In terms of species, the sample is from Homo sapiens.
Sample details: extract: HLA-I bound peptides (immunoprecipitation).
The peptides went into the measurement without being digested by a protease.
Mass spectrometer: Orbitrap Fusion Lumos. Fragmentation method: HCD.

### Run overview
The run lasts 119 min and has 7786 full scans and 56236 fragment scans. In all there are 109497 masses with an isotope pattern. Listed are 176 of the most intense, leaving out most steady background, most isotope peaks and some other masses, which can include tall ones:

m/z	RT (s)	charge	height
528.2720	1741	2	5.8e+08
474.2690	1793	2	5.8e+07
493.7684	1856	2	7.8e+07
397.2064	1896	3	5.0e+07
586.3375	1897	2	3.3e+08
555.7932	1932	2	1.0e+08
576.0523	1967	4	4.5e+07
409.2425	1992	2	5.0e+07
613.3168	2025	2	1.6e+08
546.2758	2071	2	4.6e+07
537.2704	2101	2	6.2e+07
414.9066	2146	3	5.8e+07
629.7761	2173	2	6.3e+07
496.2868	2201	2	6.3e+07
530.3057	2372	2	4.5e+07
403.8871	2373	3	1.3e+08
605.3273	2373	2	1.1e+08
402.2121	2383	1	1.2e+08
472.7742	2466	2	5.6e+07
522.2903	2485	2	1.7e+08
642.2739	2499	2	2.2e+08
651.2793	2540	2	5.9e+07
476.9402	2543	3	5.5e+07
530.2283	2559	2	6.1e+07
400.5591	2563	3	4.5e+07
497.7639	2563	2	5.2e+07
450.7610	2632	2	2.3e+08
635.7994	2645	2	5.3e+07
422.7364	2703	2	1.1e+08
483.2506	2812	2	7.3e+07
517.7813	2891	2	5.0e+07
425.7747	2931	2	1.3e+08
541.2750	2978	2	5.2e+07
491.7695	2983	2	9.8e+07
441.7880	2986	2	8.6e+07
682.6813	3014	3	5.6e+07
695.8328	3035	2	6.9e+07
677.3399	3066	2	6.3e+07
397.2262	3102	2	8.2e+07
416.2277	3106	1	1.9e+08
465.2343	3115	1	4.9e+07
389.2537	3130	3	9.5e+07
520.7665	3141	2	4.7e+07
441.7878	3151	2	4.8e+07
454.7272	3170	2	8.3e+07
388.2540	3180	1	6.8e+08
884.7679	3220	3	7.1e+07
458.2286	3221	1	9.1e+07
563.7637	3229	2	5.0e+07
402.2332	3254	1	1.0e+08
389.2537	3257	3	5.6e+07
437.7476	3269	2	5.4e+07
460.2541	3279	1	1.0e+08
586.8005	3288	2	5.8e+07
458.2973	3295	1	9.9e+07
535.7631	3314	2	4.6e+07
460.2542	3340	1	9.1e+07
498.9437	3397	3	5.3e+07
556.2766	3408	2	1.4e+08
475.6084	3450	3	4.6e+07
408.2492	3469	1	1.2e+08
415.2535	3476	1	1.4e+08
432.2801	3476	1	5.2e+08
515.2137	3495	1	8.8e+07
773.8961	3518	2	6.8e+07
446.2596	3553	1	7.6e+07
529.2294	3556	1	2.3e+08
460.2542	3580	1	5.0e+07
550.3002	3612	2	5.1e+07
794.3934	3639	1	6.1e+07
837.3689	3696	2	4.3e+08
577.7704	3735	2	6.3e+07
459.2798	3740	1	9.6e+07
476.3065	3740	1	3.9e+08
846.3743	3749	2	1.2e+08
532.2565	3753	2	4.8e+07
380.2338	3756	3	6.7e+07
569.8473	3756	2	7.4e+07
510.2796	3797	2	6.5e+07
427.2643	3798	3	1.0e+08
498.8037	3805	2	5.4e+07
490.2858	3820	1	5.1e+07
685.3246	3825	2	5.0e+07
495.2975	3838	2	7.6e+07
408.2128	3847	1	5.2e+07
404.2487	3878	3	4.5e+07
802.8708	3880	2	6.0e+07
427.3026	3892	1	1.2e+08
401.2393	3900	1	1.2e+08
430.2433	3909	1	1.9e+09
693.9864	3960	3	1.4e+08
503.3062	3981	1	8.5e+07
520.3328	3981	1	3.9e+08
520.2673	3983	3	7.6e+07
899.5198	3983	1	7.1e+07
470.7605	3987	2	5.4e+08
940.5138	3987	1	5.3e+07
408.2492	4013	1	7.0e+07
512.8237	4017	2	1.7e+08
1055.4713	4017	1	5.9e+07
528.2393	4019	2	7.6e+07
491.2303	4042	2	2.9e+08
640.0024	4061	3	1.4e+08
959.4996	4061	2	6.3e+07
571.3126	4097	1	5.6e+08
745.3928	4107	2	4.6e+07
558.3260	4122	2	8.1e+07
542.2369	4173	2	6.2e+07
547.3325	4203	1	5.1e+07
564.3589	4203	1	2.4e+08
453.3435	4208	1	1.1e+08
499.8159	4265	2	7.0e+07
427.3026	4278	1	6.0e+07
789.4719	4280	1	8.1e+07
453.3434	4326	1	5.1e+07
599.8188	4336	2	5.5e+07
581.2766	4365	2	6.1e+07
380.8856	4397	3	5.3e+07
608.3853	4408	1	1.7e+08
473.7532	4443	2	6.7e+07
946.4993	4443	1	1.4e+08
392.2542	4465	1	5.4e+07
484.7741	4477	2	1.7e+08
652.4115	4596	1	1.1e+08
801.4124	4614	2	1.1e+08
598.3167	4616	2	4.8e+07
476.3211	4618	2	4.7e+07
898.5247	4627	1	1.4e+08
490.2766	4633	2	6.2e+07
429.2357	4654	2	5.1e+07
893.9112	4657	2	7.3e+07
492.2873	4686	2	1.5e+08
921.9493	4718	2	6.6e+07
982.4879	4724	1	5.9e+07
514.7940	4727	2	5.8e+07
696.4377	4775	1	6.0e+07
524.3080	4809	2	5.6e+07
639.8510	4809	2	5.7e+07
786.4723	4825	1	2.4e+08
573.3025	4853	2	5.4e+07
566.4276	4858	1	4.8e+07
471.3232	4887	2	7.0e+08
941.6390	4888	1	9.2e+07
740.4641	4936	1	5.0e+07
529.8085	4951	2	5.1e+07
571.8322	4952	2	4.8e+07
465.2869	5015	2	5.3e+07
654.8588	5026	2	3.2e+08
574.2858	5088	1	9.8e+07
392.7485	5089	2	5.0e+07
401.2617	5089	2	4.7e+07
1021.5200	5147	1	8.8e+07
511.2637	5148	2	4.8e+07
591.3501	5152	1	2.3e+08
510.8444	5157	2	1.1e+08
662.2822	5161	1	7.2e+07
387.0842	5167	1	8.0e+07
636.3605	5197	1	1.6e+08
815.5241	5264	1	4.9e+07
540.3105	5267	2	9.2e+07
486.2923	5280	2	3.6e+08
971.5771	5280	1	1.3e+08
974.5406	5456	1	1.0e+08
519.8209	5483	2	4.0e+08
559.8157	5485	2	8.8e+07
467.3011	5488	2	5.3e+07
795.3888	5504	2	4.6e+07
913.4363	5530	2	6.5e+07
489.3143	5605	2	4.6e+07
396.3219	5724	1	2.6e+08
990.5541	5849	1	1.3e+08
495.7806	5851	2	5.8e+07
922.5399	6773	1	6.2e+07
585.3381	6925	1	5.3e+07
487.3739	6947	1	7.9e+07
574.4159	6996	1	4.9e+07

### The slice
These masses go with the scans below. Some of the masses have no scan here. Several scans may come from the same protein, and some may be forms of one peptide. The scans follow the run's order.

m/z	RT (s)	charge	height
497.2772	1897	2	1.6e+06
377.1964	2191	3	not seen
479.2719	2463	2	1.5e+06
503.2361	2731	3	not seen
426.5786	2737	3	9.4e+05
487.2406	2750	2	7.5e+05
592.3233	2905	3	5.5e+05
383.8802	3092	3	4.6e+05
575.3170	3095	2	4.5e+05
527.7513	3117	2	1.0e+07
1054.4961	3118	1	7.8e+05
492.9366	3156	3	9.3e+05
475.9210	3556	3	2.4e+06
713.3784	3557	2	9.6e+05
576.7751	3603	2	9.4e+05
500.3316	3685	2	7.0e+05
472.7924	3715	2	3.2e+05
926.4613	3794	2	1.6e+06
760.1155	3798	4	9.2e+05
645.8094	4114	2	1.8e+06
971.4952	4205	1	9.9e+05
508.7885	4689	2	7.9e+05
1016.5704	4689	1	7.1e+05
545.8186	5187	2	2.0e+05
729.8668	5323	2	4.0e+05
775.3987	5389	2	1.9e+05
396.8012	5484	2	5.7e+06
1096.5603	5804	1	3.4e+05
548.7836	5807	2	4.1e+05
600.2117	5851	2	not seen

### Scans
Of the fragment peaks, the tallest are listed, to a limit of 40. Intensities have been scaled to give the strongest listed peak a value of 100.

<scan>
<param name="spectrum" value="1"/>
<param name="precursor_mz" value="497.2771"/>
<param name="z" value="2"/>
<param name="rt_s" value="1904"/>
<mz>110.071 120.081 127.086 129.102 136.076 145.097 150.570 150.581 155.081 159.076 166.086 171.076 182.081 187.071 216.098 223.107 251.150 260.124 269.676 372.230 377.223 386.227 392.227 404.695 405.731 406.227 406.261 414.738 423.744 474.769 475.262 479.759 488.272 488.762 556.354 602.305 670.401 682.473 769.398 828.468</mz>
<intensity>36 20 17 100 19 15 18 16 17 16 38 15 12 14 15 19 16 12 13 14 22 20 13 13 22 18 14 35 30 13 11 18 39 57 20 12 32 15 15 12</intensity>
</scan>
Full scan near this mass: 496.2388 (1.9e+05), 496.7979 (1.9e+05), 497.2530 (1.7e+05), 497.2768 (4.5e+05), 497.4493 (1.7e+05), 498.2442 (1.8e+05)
Putative peptide: ATRKVNTGF
Probability: 0.99
Identified fragments:
ion	m/z
imm F	120.081
a2	145.097
b2-H2O	155.081
internal TG	159.076
y1	166.086
internal NT	216.098
y2	223.107
b5-H2O++	269.676
b7-H2O++	377.223
b7++	386.227
b8-H2O++	405.731
b8-NH3++	406.227
b8++	414.738
prec-H2O++	488.272
prec-NH3++	488.762
b5	556.354
b6	670.401
b8	828.468

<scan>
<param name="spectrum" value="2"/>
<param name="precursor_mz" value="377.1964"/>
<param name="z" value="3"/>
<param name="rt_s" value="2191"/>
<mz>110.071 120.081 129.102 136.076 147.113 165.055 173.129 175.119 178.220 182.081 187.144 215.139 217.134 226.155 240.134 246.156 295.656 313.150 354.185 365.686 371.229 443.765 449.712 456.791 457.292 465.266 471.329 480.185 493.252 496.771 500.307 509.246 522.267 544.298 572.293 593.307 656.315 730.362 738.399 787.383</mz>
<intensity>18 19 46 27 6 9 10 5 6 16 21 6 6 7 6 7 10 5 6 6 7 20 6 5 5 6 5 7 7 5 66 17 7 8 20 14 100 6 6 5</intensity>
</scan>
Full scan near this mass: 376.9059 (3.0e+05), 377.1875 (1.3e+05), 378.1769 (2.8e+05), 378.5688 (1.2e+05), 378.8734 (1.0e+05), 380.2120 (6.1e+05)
Putative peptide: TLQGHAFEAR
Probability: 0.99
Identified fragments:
ion	m/z
imm H	110.071
imm F	120.081
y1	175.119
a2	187.144
b2	215.139
y2	246.156
b6-H2O++	295.656
y6++	365.686
y8-NH3++	449.712
y4	522.267
y5	593.307
y6	730.362
y7	787.383

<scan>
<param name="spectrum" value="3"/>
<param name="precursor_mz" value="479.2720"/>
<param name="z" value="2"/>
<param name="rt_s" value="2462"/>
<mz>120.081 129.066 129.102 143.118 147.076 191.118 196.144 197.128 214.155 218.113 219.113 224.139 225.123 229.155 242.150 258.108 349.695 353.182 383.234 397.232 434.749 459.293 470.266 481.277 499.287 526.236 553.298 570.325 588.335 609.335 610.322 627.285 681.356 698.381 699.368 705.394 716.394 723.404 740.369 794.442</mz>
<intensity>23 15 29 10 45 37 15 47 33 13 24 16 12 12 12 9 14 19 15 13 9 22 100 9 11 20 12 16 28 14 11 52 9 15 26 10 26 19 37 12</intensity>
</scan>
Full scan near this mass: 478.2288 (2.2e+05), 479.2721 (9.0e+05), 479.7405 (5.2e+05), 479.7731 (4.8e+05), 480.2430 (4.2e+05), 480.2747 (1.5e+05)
Putative peptide: QLQEKLAGA
Probability: 0.80
Also possible: QLQKELAGA, 0.15
Identified fragments, assuming the first:
ion	m/z
y2-H2O	129.066
y2	147.076
a2	214.155
y3	218.113
b2-H2O	224.139
b2-NH3	225.123
b2	242.150
internal QE	258.108
y7-H2O++	349.695
b3-NH3	353.182
b7-H2O++	397.232
b8++	434.749
y5	459.293
prec-H2O++	470.266
internal LQEK	499.287
y6-H2O	570.325
y6	588.335
b5-H2O	609.335
b5-NH3	610.322
y7-H2O	698.381
y7-NH3	699.368
y7	716.394
b6-NH3	723.404
b7-NH3	794.442

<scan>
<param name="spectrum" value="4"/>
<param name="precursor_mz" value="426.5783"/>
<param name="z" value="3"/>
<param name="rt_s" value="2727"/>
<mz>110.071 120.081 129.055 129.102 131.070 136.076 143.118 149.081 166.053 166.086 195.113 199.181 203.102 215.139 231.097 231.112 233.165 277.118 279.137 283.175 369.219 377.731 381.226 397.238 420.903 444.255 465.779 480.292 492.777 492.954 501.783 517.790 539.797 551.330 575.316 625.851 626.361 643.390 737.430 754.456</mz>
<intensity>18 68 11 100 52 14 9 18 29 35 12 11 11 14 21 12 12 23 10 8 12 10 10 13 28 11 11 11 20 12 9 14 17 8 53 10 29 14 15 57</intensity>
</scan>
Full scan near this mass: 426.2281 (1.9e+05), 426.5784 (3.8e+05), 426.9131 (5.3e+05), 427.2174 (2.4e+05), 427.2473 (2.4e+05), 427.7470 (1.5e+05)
Putative peptide: KAVRDALKTEF
Probability: 0.90
Identified fragments:
ion	m/z
imm F	120.081
y1	166.086
y2-H2O	277.118
b7-NH3++	369.219
b7++	377.731
prec-NH3+++	420.903
y9++	539.797
y10++	575.316
b7-NH3	737.430
b7	754.456

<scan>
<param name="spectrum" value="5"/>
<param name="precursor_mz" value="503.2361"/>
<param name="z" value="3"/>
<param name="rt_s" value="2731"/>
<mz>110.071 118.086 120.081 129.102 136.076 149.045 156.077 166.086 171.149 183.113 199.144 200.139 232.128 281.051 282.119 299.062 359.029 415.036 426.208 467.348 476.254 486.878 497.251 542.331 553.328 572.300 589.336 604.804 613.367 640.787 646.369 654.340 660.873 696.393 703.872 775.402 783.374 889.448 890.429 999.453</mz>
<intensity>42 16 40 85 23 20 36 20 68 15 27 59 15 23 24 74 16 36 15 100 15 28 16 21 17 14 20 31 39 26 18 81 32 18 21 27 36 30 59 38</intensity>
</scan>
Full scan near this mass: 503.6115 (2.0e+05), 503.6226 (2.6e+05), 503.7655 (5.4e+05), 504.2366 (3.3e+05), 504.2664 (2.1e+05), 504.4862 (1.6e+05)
Putative peptide: NLSGHPEFEAGNVH
Probability: 0.90
Identified fragments:
ion	m/z
imm H	110.071
imm F	120.081
y1	156.077
a2	200.139
internal SGH	282.119
y4	426.208
y5	497.251
y12++	640.787
y9	999.453

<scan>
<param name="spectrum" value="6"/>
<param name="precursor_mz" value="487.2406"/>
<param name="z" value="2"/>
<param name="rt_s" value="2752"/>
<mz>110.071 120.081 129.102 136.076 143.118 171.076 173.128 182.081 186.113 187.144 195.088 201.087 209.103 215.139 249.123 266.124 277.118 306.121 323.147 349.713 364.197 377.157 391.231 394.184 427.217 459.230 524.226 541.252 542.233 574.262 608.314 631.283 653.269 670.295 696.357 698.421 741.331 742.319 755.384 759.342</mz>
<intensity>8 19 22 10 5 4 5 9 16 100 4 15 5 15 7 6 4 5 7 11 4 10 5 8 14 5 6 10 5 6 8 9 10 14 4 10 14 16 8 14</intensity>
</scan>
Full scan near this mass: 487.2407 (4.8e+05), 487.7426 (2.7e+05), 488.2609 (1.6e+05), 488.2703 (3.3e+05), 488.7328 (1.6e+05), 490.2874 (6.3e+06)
Compared with scan 2, the neutral mass is about 156.10 Da lighter. Recurring here: scan 2's b2. Shifted by that mass: scan 2's y6 to 574.262 (y5 here), y7 to 631.283 (y6 here).
Putative peptide: TLQGHAFEA
Probability: 0.99
Identified fragments:
ion	m/z
imm H	110.071
imm F	120.081
a2	187.144
internal GH	195.088
y2-H2O	201.087
internal HA	209.103
b2	215.139
internal FE-CO	249.123
internal GHA	266.124
internal FE	277.118
internal QGH	323.147
internal QGHA	394.184
y5	574.262
b6	608.314
y6	631.283
y7-H2O	741.331
y7-NH3	742.319
b7	755.384
y7	759.342

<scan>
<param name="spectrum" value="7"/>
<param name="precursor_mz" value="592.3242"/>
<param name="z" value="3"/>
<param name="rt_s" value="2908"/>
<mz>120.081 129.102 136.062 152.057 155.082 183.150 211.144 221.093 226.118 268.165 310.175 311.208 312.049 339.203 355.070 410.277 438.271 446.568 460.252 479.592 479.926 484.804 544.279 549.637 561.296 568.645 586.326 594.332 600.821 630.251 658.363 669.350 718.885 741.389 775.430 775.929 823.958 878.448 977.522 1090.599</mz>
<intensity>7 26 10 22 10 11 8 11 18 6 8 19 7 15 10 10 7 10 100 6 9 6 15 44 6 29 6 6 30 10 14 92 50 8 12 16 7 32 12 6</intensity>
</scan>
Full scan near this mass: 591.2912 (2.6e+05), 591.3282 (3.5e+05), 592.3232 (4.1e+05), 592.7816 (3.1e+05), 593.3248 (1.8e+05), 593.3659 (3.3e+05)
Putative peptide: AGPLVHLSTPRADPSTR
Probability: 0.90
Identified fragments:
ion	m/z
internal GP	155.082
internal PL-CO	183.150
internal PL	211.144
b3	226.118
internal GPL	268.165
a4	311.208
b4	339.203
a5	410.277
b5	438.271
y4	460.252
y10++	544.279
y15+++	549.637
y16+++	568.645
prec-H2O+++	586.326
y11++	600.821
b13++	658.363
y12++	669.350
y13++	718.885
y14++	775.430
y14++ iso1	775.929
y15++	823.958

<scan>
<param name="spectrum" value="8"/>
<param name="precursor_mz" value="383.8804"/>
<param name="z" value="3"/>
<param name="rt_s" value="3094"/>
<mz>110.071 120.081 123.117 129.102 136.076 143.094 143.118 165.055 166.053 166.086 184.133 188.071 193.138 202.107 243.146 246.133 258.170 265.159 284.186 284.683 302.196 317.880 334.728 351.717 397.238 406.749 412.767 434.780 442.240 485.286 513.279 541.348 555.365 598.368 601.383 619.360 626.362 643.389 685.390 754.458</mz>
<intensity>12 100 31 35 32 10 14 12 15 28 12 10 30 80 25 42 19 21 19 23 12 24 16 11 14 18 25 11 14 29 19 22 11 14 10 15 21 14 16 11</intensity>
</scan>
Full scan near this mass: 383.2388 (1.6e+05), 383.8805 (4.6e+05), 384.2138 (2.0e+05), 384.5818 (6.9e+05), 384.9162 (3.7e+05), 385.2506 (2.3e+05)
Putative peptide: AVRDALKTEF
Probability: 0.99
Identified fragments:
ion	m/z
imm F	120.081
a2	143.118
y1	166.086
b4	442.240
a5	485.286
b5	513.279
a6	598.368
b6	626.362
b7	754.458

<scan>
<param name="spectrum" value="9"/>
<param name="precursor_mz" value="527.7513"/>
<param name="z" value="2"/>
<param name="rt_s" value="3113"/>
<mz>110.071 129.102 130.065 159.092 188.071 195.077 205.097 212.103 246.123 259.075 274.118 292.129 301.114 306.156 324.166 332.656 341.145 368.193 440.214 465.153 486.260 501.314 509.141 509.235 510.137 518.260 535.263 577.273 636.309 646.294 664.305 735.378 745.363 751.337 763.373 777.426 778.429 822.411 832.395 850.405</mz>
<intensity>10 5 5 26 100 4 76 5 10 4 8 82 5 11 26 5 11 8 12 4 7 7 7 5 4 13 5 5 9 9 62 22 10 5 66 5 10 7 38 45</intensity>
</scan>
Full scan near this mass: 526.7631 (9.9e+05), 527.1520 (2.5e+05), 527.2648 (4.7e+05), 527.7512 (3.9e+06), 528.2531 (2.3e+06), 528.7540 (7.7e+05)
Putative peptide: VSHPNEVSW
Probability: 0.99
Identified fragments:
ion	m/z
imm H	110.071
imm W	159.092
y1	205.097
internal PN	212.103
y2-H2O	274.118
y2	292.129
b3-H2O	306.156
b3	324.166
b6++	332.656
internal PNE	341.145
internal PNEV	440.214
b5	535.263
a6	636.309
b6-H2O	646.294
b6	664.305
a7	735.378
b7-H2O	745.363
b7	763.373
a8	822.411
b8-H2O	832.395
b8	850.405

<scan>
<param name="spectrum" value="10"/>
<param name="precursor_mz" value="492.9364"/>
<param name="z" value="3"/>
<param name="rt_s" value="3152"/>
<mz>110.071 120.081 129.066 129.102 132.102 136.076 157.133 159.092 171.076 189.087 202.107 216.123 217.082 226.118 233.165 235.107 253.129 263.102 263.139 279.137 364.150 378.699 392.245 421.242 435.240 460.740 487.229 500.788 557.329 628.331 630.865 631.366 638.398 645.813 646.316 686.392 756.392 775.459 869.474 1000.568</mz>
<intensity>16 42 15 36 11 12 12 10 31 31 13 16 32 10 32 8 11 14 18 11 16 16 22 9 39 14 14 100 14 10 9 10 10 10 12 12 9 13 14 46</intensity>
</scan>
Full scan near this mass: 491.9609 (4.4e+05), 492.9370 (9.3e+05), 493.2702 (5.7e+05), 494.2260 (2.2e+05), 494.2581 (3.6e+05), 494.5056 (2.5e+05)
Putative peptide: TDFIPQHHKQLL
Probability: 0.99
Identified fragments:
ion	m/z
imm H	110.071
imm F	120.081
y1	132.102
a2	189.087
b2	217.082
internal PQ	226.118
internal DF-CO	235.107
internal DF	263.102
b3	364.150
y8++	500.788
y9++	557.329
internal PQHHK	628.331
y10++	630.865
y10++ iso1	631.366
y5	638.398
internal PQHHKQ	756.392
y6	775.459
y8	1000.568

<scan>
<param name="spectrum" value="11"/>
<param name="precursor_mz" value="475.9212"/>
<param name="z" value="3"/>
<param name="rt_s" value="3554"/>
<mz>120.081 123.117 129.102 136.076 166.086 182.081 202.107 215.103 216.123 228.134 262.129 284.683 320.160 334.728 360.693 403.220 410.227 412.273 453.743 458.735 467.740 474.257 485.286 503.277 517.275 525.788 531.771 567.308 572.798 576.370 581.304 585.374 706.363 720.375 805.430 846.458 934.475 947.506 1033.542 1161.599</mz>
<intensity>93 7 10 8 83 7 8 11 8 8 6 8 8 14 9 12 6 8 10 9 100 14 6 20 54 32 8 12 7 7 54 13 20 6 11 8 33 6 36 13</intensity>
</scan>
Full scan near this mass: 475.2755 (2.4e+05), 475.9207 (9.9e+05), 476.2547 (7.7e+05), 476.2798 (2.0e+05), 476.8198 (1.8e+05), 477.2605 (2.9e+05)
Putative peptide: VDTPRHVEVQVF
Probability: 0.99
Identified fragments:
ion	m/z
imm F	120.081
y1	166.086
b2	215.103
internal VQ	228.134
b7++	403.220
b8-H2O++	458.735
b8++	467.740
b9++	517.275
b10++	581.304
b6	706.363
b7	805.430
b8	934.475
b9	1033.542
b10	1161.599

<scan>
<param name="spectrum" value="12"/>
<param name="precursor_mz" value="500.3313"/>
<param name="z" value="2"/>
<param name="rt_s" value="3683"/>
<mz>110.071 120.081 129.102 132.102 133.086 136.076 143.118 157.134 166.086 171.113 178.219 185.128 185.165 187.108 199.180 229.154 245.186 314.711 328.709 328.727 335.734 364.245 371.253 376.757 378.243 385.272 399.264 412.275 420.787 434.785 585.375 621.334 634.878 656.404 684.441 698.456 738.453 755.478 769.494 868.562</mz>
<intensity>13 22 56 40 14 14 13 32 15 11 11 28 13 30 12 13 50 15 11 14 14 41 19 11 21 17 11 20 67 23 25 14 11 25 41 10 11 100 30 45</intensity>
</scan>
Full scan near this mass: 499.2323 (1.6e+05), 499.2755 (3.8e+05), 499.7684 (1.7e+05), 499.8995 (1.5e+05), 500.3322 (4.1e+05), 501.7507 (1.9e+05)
Putative peptide: KSKQLVALL
Probability: 0.80
Also possible: LTRTLLGII, 0.15
Identified fragments, assuming the first:
ion	m/z
y1	132.102
y2	245.186
b7++	378.243
b8++	434.785
b5	585.375
b6	684.441
b7-NH3	738.453
b7	755.478
b8	868.562

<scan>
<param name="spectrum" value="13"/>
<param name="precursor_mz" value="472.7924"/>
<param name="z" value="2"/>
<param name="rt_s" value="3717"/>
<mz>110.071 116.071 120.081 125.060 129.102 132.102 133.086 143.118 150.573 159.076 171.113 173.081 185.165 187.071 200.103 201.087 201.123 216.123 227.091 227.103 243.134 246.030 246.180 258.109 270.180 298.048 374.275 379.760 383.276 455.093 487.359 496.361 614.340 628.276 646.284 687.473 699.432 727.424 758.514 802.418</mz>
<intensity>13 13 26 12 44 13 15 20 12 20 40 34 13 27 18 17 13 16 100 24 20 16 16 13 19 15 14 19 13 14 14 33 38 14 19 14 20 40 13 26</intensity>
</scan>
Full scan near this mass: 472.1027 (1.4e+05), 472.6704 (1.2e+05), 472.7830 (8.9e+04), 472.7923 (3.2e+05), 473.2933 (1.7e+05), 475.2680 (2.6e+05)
Putative peptide: ADASLLKKV
Probability: 0.99
Identified fragments:
ion	m/z
a2	159.076
b2	187.071
y2	246.180
b3	258.109
y3	374.275
y7++	379.760
y4	487.359
y6	687.473
y7	758.514

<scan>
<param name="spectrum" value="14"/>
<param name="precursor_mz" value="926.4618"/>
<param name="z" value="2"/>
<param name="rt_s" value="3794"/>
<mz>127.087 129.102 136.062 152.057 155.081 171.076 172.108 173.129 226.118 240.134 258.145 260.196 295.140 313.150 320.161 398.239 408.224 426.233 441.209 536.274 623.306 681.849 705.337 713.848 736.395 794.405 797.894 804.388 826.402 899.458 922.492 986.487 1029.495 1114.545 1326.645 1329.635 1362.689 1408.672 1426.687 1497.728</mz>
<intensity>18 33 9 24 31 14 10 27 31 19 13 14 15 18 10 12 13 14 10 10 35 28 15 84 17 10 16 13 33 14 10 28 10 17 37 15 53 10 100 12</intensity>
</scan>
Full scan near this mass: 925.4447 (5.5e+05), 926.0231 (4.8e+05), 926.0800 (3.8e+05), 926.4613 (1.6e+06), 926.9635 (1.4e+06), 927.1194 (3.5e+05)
Putative peptide: SIGPAPSQQSYLSM(+15.99)EKI
Probability: 0.99
Identified fragments:
ion	m/z
internal GP-CO	127.087
internal GP	155.081
a2	173.129
internal GPA	226.118
b3-H2O	240.134
b3	258.145
y2	260.196
internal PSQ-H2O	295.140
internal PSQ	313.150
a5	398.239
b5-H2O	408.224
b5	426.233
internal PSQQ	441.209
y4	536.274
y5	623.306
y12-CH4SO++	681.849
y12-NH3++	705.337
y12++	713.848
y6	736.395
y15-CH4SO++	794.405
y14++	797.894
y15++	826.402
y7	899.458
y8-CH4SO	922.492
y8	986.487
y9	1114.545
y11	1329.635
y12-CH4SO	1362.689
y12-H2O	1408.672
y12	1426.687
y13	1497.728

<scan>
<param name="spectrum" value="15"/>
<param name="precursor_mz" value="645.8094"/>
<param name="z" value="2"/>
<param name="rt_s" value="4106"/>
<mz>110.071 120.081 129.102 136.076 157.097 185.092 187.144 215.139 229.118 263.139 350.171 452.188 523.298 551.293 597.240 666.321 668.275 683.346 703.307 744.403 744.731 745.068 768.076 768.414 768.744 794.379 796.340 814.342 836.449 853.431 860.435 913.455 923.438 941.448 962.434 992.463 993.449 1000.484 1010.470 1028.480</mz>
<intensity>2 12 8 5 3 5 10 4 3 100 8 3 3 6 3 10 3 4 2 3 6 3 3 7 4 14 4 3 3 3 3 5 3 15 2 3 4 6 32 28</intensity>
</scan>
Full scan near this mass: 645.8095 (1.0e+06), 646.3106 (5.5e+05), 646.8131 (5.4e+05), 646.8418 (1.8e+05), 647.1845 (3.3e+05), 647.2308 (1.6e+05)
Putative peptide: TLQAHDQFSPF
Probability: 0.99
Identified fragments:
ion	m/z
imm H	110.071
imm F	120.081
internal SP-CO	157.097
internal SP	185.092
a2	187.144
b2	215.139
y2	263.139
y3	350.171
internal QAHD	452.188
a5	523.298
b5	551.293
b6	666.321
b7	794.379
a8	913.455
b8-H2O	923.438
b8	941.448
a9	1000.484
b9-H2O	1010.470
b9	1028.480

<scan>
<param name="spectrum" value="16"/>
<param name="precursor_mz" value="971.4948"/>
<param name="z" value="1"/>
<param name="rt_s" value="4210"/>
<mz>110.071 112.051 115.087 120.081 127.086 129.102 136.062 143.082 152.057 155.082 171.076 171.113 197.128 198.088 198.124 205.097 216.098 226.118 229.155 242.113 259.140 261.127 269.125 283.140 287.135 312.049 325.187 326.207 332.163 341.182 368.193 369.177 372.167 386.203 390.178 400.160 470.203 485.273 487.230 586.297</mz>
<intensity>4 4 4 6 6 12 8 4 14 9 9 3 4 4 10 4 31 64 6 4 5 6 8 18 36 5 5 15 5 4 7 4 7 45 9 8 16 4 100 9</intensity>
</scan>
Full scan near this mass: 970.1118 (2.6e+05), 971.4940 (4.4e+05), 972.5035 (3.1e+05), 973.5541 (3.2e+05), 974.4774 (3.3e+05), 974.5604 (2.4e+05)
Putative peptide: NTAVVPQGW
Probability: 0.99
Identified fragments:
ion	m/z
internal AV	171.113
internal VP	197.128
internal PQ-CO	198.124
y1	205.097
b2	216.098
internal PQ	226.118
a3	259.140
internal PQG	283.140
b3	287.135
internal VPQ	325.187
b4-H2O	368.193
b4-NH3	369.177
y3-H2O	372.167
b4	386.203
y3	390.178
y4-NH3	470.203
b5	485.273
y4	487.230
y5	586.297

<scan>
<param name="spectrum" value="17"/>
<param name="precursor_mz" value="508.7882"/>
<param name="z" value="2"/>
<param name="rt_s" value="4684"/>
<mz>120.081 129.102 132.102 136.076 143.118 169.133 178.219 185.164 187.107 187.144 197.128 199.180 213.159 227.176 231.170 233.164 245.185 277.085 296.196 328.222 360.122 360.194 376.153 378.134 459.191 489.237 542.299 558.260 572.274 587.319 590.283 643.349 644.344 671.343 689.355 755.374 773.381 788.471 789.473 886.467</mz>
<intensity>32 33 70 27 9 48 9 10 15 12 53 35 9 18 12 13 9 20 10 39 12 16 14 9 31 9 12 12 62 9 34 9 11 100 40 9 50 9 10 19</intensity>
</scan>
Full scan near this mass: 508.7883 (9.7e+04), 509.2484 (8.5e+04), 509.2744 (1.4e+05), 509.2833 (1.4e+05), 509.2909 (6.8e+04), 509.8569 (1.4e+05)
Putative peptide: IVM(+15.99)ETVPVL
Probability: 0.99
Identified fragments:
ion	m/z
y1	132.102
internal VP-CO	169.133
a2	185.164
internal VP	197.128
b2	213.159
y2	231.170
internal M(+15.99)E	277.085
b3-CH4SO	296.196
y3	328.222
internal M(+15.99)ET-H2O	360.122
b3	360.194
internal VM(+15.99)E	376.153
internal M(+15.99)ET	378.134
b4	489.237
b5-H2O	572.274
b5	590.283
b6-H2O	671.343
b6	689.355

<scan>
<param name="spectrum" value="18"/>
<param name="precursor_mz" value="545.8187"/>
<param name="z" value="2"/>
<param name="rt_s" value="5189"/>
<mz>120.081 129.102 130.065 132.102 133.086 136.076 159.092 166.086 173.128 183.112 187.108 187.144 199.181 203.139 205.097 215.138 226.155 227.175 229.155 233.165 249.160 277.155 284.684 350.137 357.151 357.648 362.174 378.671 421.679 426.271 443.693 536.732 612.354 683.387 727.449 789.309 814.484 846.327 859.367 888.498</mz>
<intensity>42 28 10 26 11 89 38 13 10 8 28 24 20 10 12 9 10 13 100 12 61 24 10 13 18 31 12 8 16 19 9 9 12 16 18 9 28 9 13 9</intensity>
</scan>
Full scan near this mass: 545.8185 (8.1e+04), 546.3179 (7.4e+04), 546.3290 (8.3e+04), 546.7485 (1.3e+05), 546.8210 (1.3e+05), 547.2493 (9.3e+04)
Putative peptide: YLSPKLWAL
Probability: 0.75
Also possible: other, 0.25
Identified fragments:
ion	m/z
y1	132.102
imm Y	136.076
imm W	159.092
y2	203.139
a2	249.160
b2	277.155
internal LSPK	426.271
y6	727.449
y7	814.484
b7	888.498

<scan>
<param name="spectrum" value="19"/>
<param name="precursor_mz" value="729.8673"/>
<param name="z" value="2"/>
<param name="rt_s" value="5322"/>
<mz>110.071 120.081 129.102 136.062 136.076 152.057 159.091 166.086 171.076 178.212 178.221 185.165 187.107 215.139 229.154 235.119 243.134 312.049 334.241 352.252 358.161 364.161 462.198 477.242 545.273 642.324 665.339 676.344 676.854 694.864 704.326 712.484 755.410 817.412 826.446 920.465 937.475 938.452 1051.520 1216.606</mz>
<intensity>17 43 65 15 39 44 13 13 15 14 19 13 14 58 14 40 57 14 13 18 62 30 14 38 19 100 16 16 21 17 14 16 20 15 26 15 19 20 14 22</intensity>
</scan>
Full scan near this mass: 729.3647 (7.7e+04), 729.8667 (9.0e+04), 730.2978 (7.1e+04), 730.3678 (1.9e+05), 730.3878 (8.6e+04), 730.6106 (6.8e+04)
Putative peptide: LEDFQALPHELF
Probability: 0.99
Identified fragments:
ion	m/z
imm H	110.071
imm F	120.081
y1	166.086
a2	215.139
internal PH	235.119
b2	243.134
b3	358.161
internal PHE	364.161
internal DFQA	462.198
internal LPHE	477.242
y4	545.273
y5	642.324
b6	704.326
y6	755.410
b7	817.412
y7	826.446
y8-NH3	937.475
b9	1051.520
y10	1216.606

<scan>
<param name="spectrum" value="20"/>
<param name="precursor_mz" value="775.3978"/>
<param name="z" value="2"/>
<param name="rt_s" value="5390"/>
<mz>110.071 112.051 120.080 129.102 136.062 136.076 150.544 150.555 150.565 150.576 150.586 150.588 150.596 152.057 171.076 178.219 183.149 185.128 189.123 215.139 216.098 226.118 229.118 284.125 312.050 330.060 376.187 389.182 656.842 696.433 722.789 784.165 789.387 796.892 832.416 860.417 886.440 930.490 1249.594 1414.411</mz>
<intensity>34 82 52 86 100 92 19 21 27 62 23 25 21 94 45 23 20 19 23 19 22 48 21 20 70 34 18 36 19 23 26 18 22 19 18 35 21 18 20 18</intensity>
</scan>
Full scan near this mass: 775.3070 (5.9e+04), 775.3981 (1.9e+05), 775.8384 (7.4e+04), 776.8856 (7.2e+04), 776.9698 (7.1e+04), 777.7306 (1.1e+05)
Putative peptide: unidentified

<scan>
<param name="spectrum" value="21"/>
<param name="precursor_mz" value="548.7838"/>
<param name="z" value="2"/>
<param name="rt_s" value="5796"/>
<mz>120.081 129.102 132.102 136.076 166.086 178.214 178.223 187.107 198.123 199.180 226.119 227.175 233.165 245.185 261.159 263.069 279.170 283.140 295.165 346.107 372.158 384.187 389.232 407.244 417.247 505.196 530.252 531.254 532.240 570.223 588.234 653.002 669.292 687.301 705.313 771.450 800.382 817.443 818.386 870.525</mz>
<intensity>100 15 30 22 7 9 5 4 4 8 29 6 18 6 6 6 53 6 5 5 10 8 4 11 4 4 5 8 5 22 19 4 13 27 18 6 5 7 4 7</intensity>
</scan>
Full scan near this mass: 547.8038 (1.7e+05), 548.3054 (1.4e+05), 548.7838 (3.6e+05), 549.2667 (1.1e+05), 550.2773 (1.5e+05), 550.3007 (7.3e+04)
Putative peptide: ELM(+15.99)DTVIFI
Probability: 0.99
Identified fragments:
ion	m/z
imm F	120.081
y1	132.102
y2-H2O	261.159
internal M(+15.99)D	263.069
y2	279.170
b3-H2O	372.158
b4	505.196
b5-H2O	588.234
b6-H2O	687.301
b6	705.313
b7-H2O	800.382

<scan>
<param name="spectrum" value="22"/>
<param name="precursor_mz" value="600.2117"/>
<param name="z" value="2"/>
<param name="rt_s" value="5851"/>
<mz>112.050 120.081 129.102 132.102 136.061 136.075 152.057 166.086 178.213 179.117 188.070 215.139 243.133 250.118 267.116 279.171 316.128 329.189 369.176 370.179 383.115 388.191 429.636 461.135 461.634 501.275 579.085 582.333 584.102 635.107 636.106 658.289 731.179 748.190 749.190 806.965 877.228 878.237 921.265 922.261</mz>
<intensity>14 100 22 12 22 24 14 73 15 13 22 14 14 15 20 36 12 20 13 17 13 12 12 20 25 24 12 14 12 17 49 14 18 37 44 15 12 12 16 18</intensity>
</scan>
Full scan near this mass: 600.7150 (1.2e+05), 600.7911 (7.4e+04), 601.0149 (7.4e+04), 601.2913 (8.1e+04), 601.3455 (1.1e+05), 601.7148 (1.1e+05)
Putative peptide: not identified

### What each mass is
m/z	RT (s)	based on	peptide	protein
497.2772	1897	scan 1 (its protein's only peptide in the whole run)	ATRKVNTGF	ARPIN (rests on one peptide)
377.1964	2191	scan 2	TLQGHAFEAR	MCCC1
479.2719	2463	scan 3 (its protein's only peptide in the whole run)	QLQEKLAGA (uncertain)	ZGPAT, if the peptide is right (rests on one peptide)
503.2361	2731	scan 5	NLSGHPEFEAGNVH	MCCC1
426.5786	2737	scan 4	KAVRDALKTEF	ATP5F1E
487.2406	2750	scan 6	TLQGHAFEA	MCCC1
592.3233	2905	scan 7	AGPLVHLSTPRADPSTR	MCCC1
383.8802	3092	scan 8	AVRDALKTEF	ATP5F1E
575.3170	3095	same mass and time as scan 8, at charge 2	AVRDALKTEF	ATP5F1E
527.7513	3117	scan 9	VSHPNEVSW	LBR
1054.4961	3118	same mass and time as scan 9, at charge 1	VSHPNEVSW	LBR
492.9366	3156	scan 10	TDFIPQHHKQLL	MCCC1
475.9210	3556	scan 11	VDTPRHVEVQVF	MCCC1
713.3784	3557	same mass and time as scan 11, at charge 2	VDTPRHVEVQVF	MCCC1
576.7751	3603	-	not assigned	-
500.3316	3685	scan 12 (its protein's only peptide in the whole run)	KSKQLVALL (uncertain)	EPN2, if the peptide is right (rests on one peptide)
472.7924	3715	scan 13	ADASLLKKV	ATXN10
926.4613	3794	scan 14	SIGPAPSQQSYLSM(+15.99)EKI	MCCC1
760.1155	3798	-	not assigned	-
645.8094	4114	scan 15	TLQAHDQFSPF	MCCC1
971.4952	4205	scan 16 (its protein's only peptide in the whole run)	NTAVVPQGW	MAP4 (rests on one peptide)
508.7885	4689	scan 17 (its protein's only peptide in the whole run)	IVM(+15.99)ETVPVL	IKBKG (rests on one peptide)
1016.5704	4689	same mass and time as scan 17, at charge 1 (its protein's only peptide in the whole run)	IVM(+15.99)ETVPVL	IKBKG (rests on one peptide)
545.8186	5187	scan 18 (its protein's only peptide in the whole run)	YLSPKLWAL (uncertain)	LARP6, if the peptide is right (rests on one peptide)
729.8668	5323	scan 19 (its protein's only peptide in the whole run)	LEDFQALPHELF	ADCK5 (rests on one peptide)
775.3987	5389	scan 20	not assigned	-
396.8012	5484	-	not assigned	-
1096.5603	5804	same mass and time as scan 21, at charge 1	ELM(+15.99)DTVIFI	ELOVL1
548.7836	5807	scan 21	ELM(+15.99)DTVIFI	ELOVL1
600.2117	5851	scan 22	not assigned	-

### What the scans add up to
- Scans 2, 5, 6, 7, 10, 11, 14 and 15: 8 peptides of Methylcrotonoyl-CoA carboxylase subunit alpha, mitochondrial (MCCC1, Q96RQ3). These scans cover residues 97-113, 250-261, 376-385, 399-415, 472-497 and 527-537 of its 725 residues.
- Scans 4 and 8: 2 peptides of ATP synthase F(1) complex subunit epsilon, mitochondrial (ATP5F1E, P56381). These scans cover residues 21-31 of its 51 residues.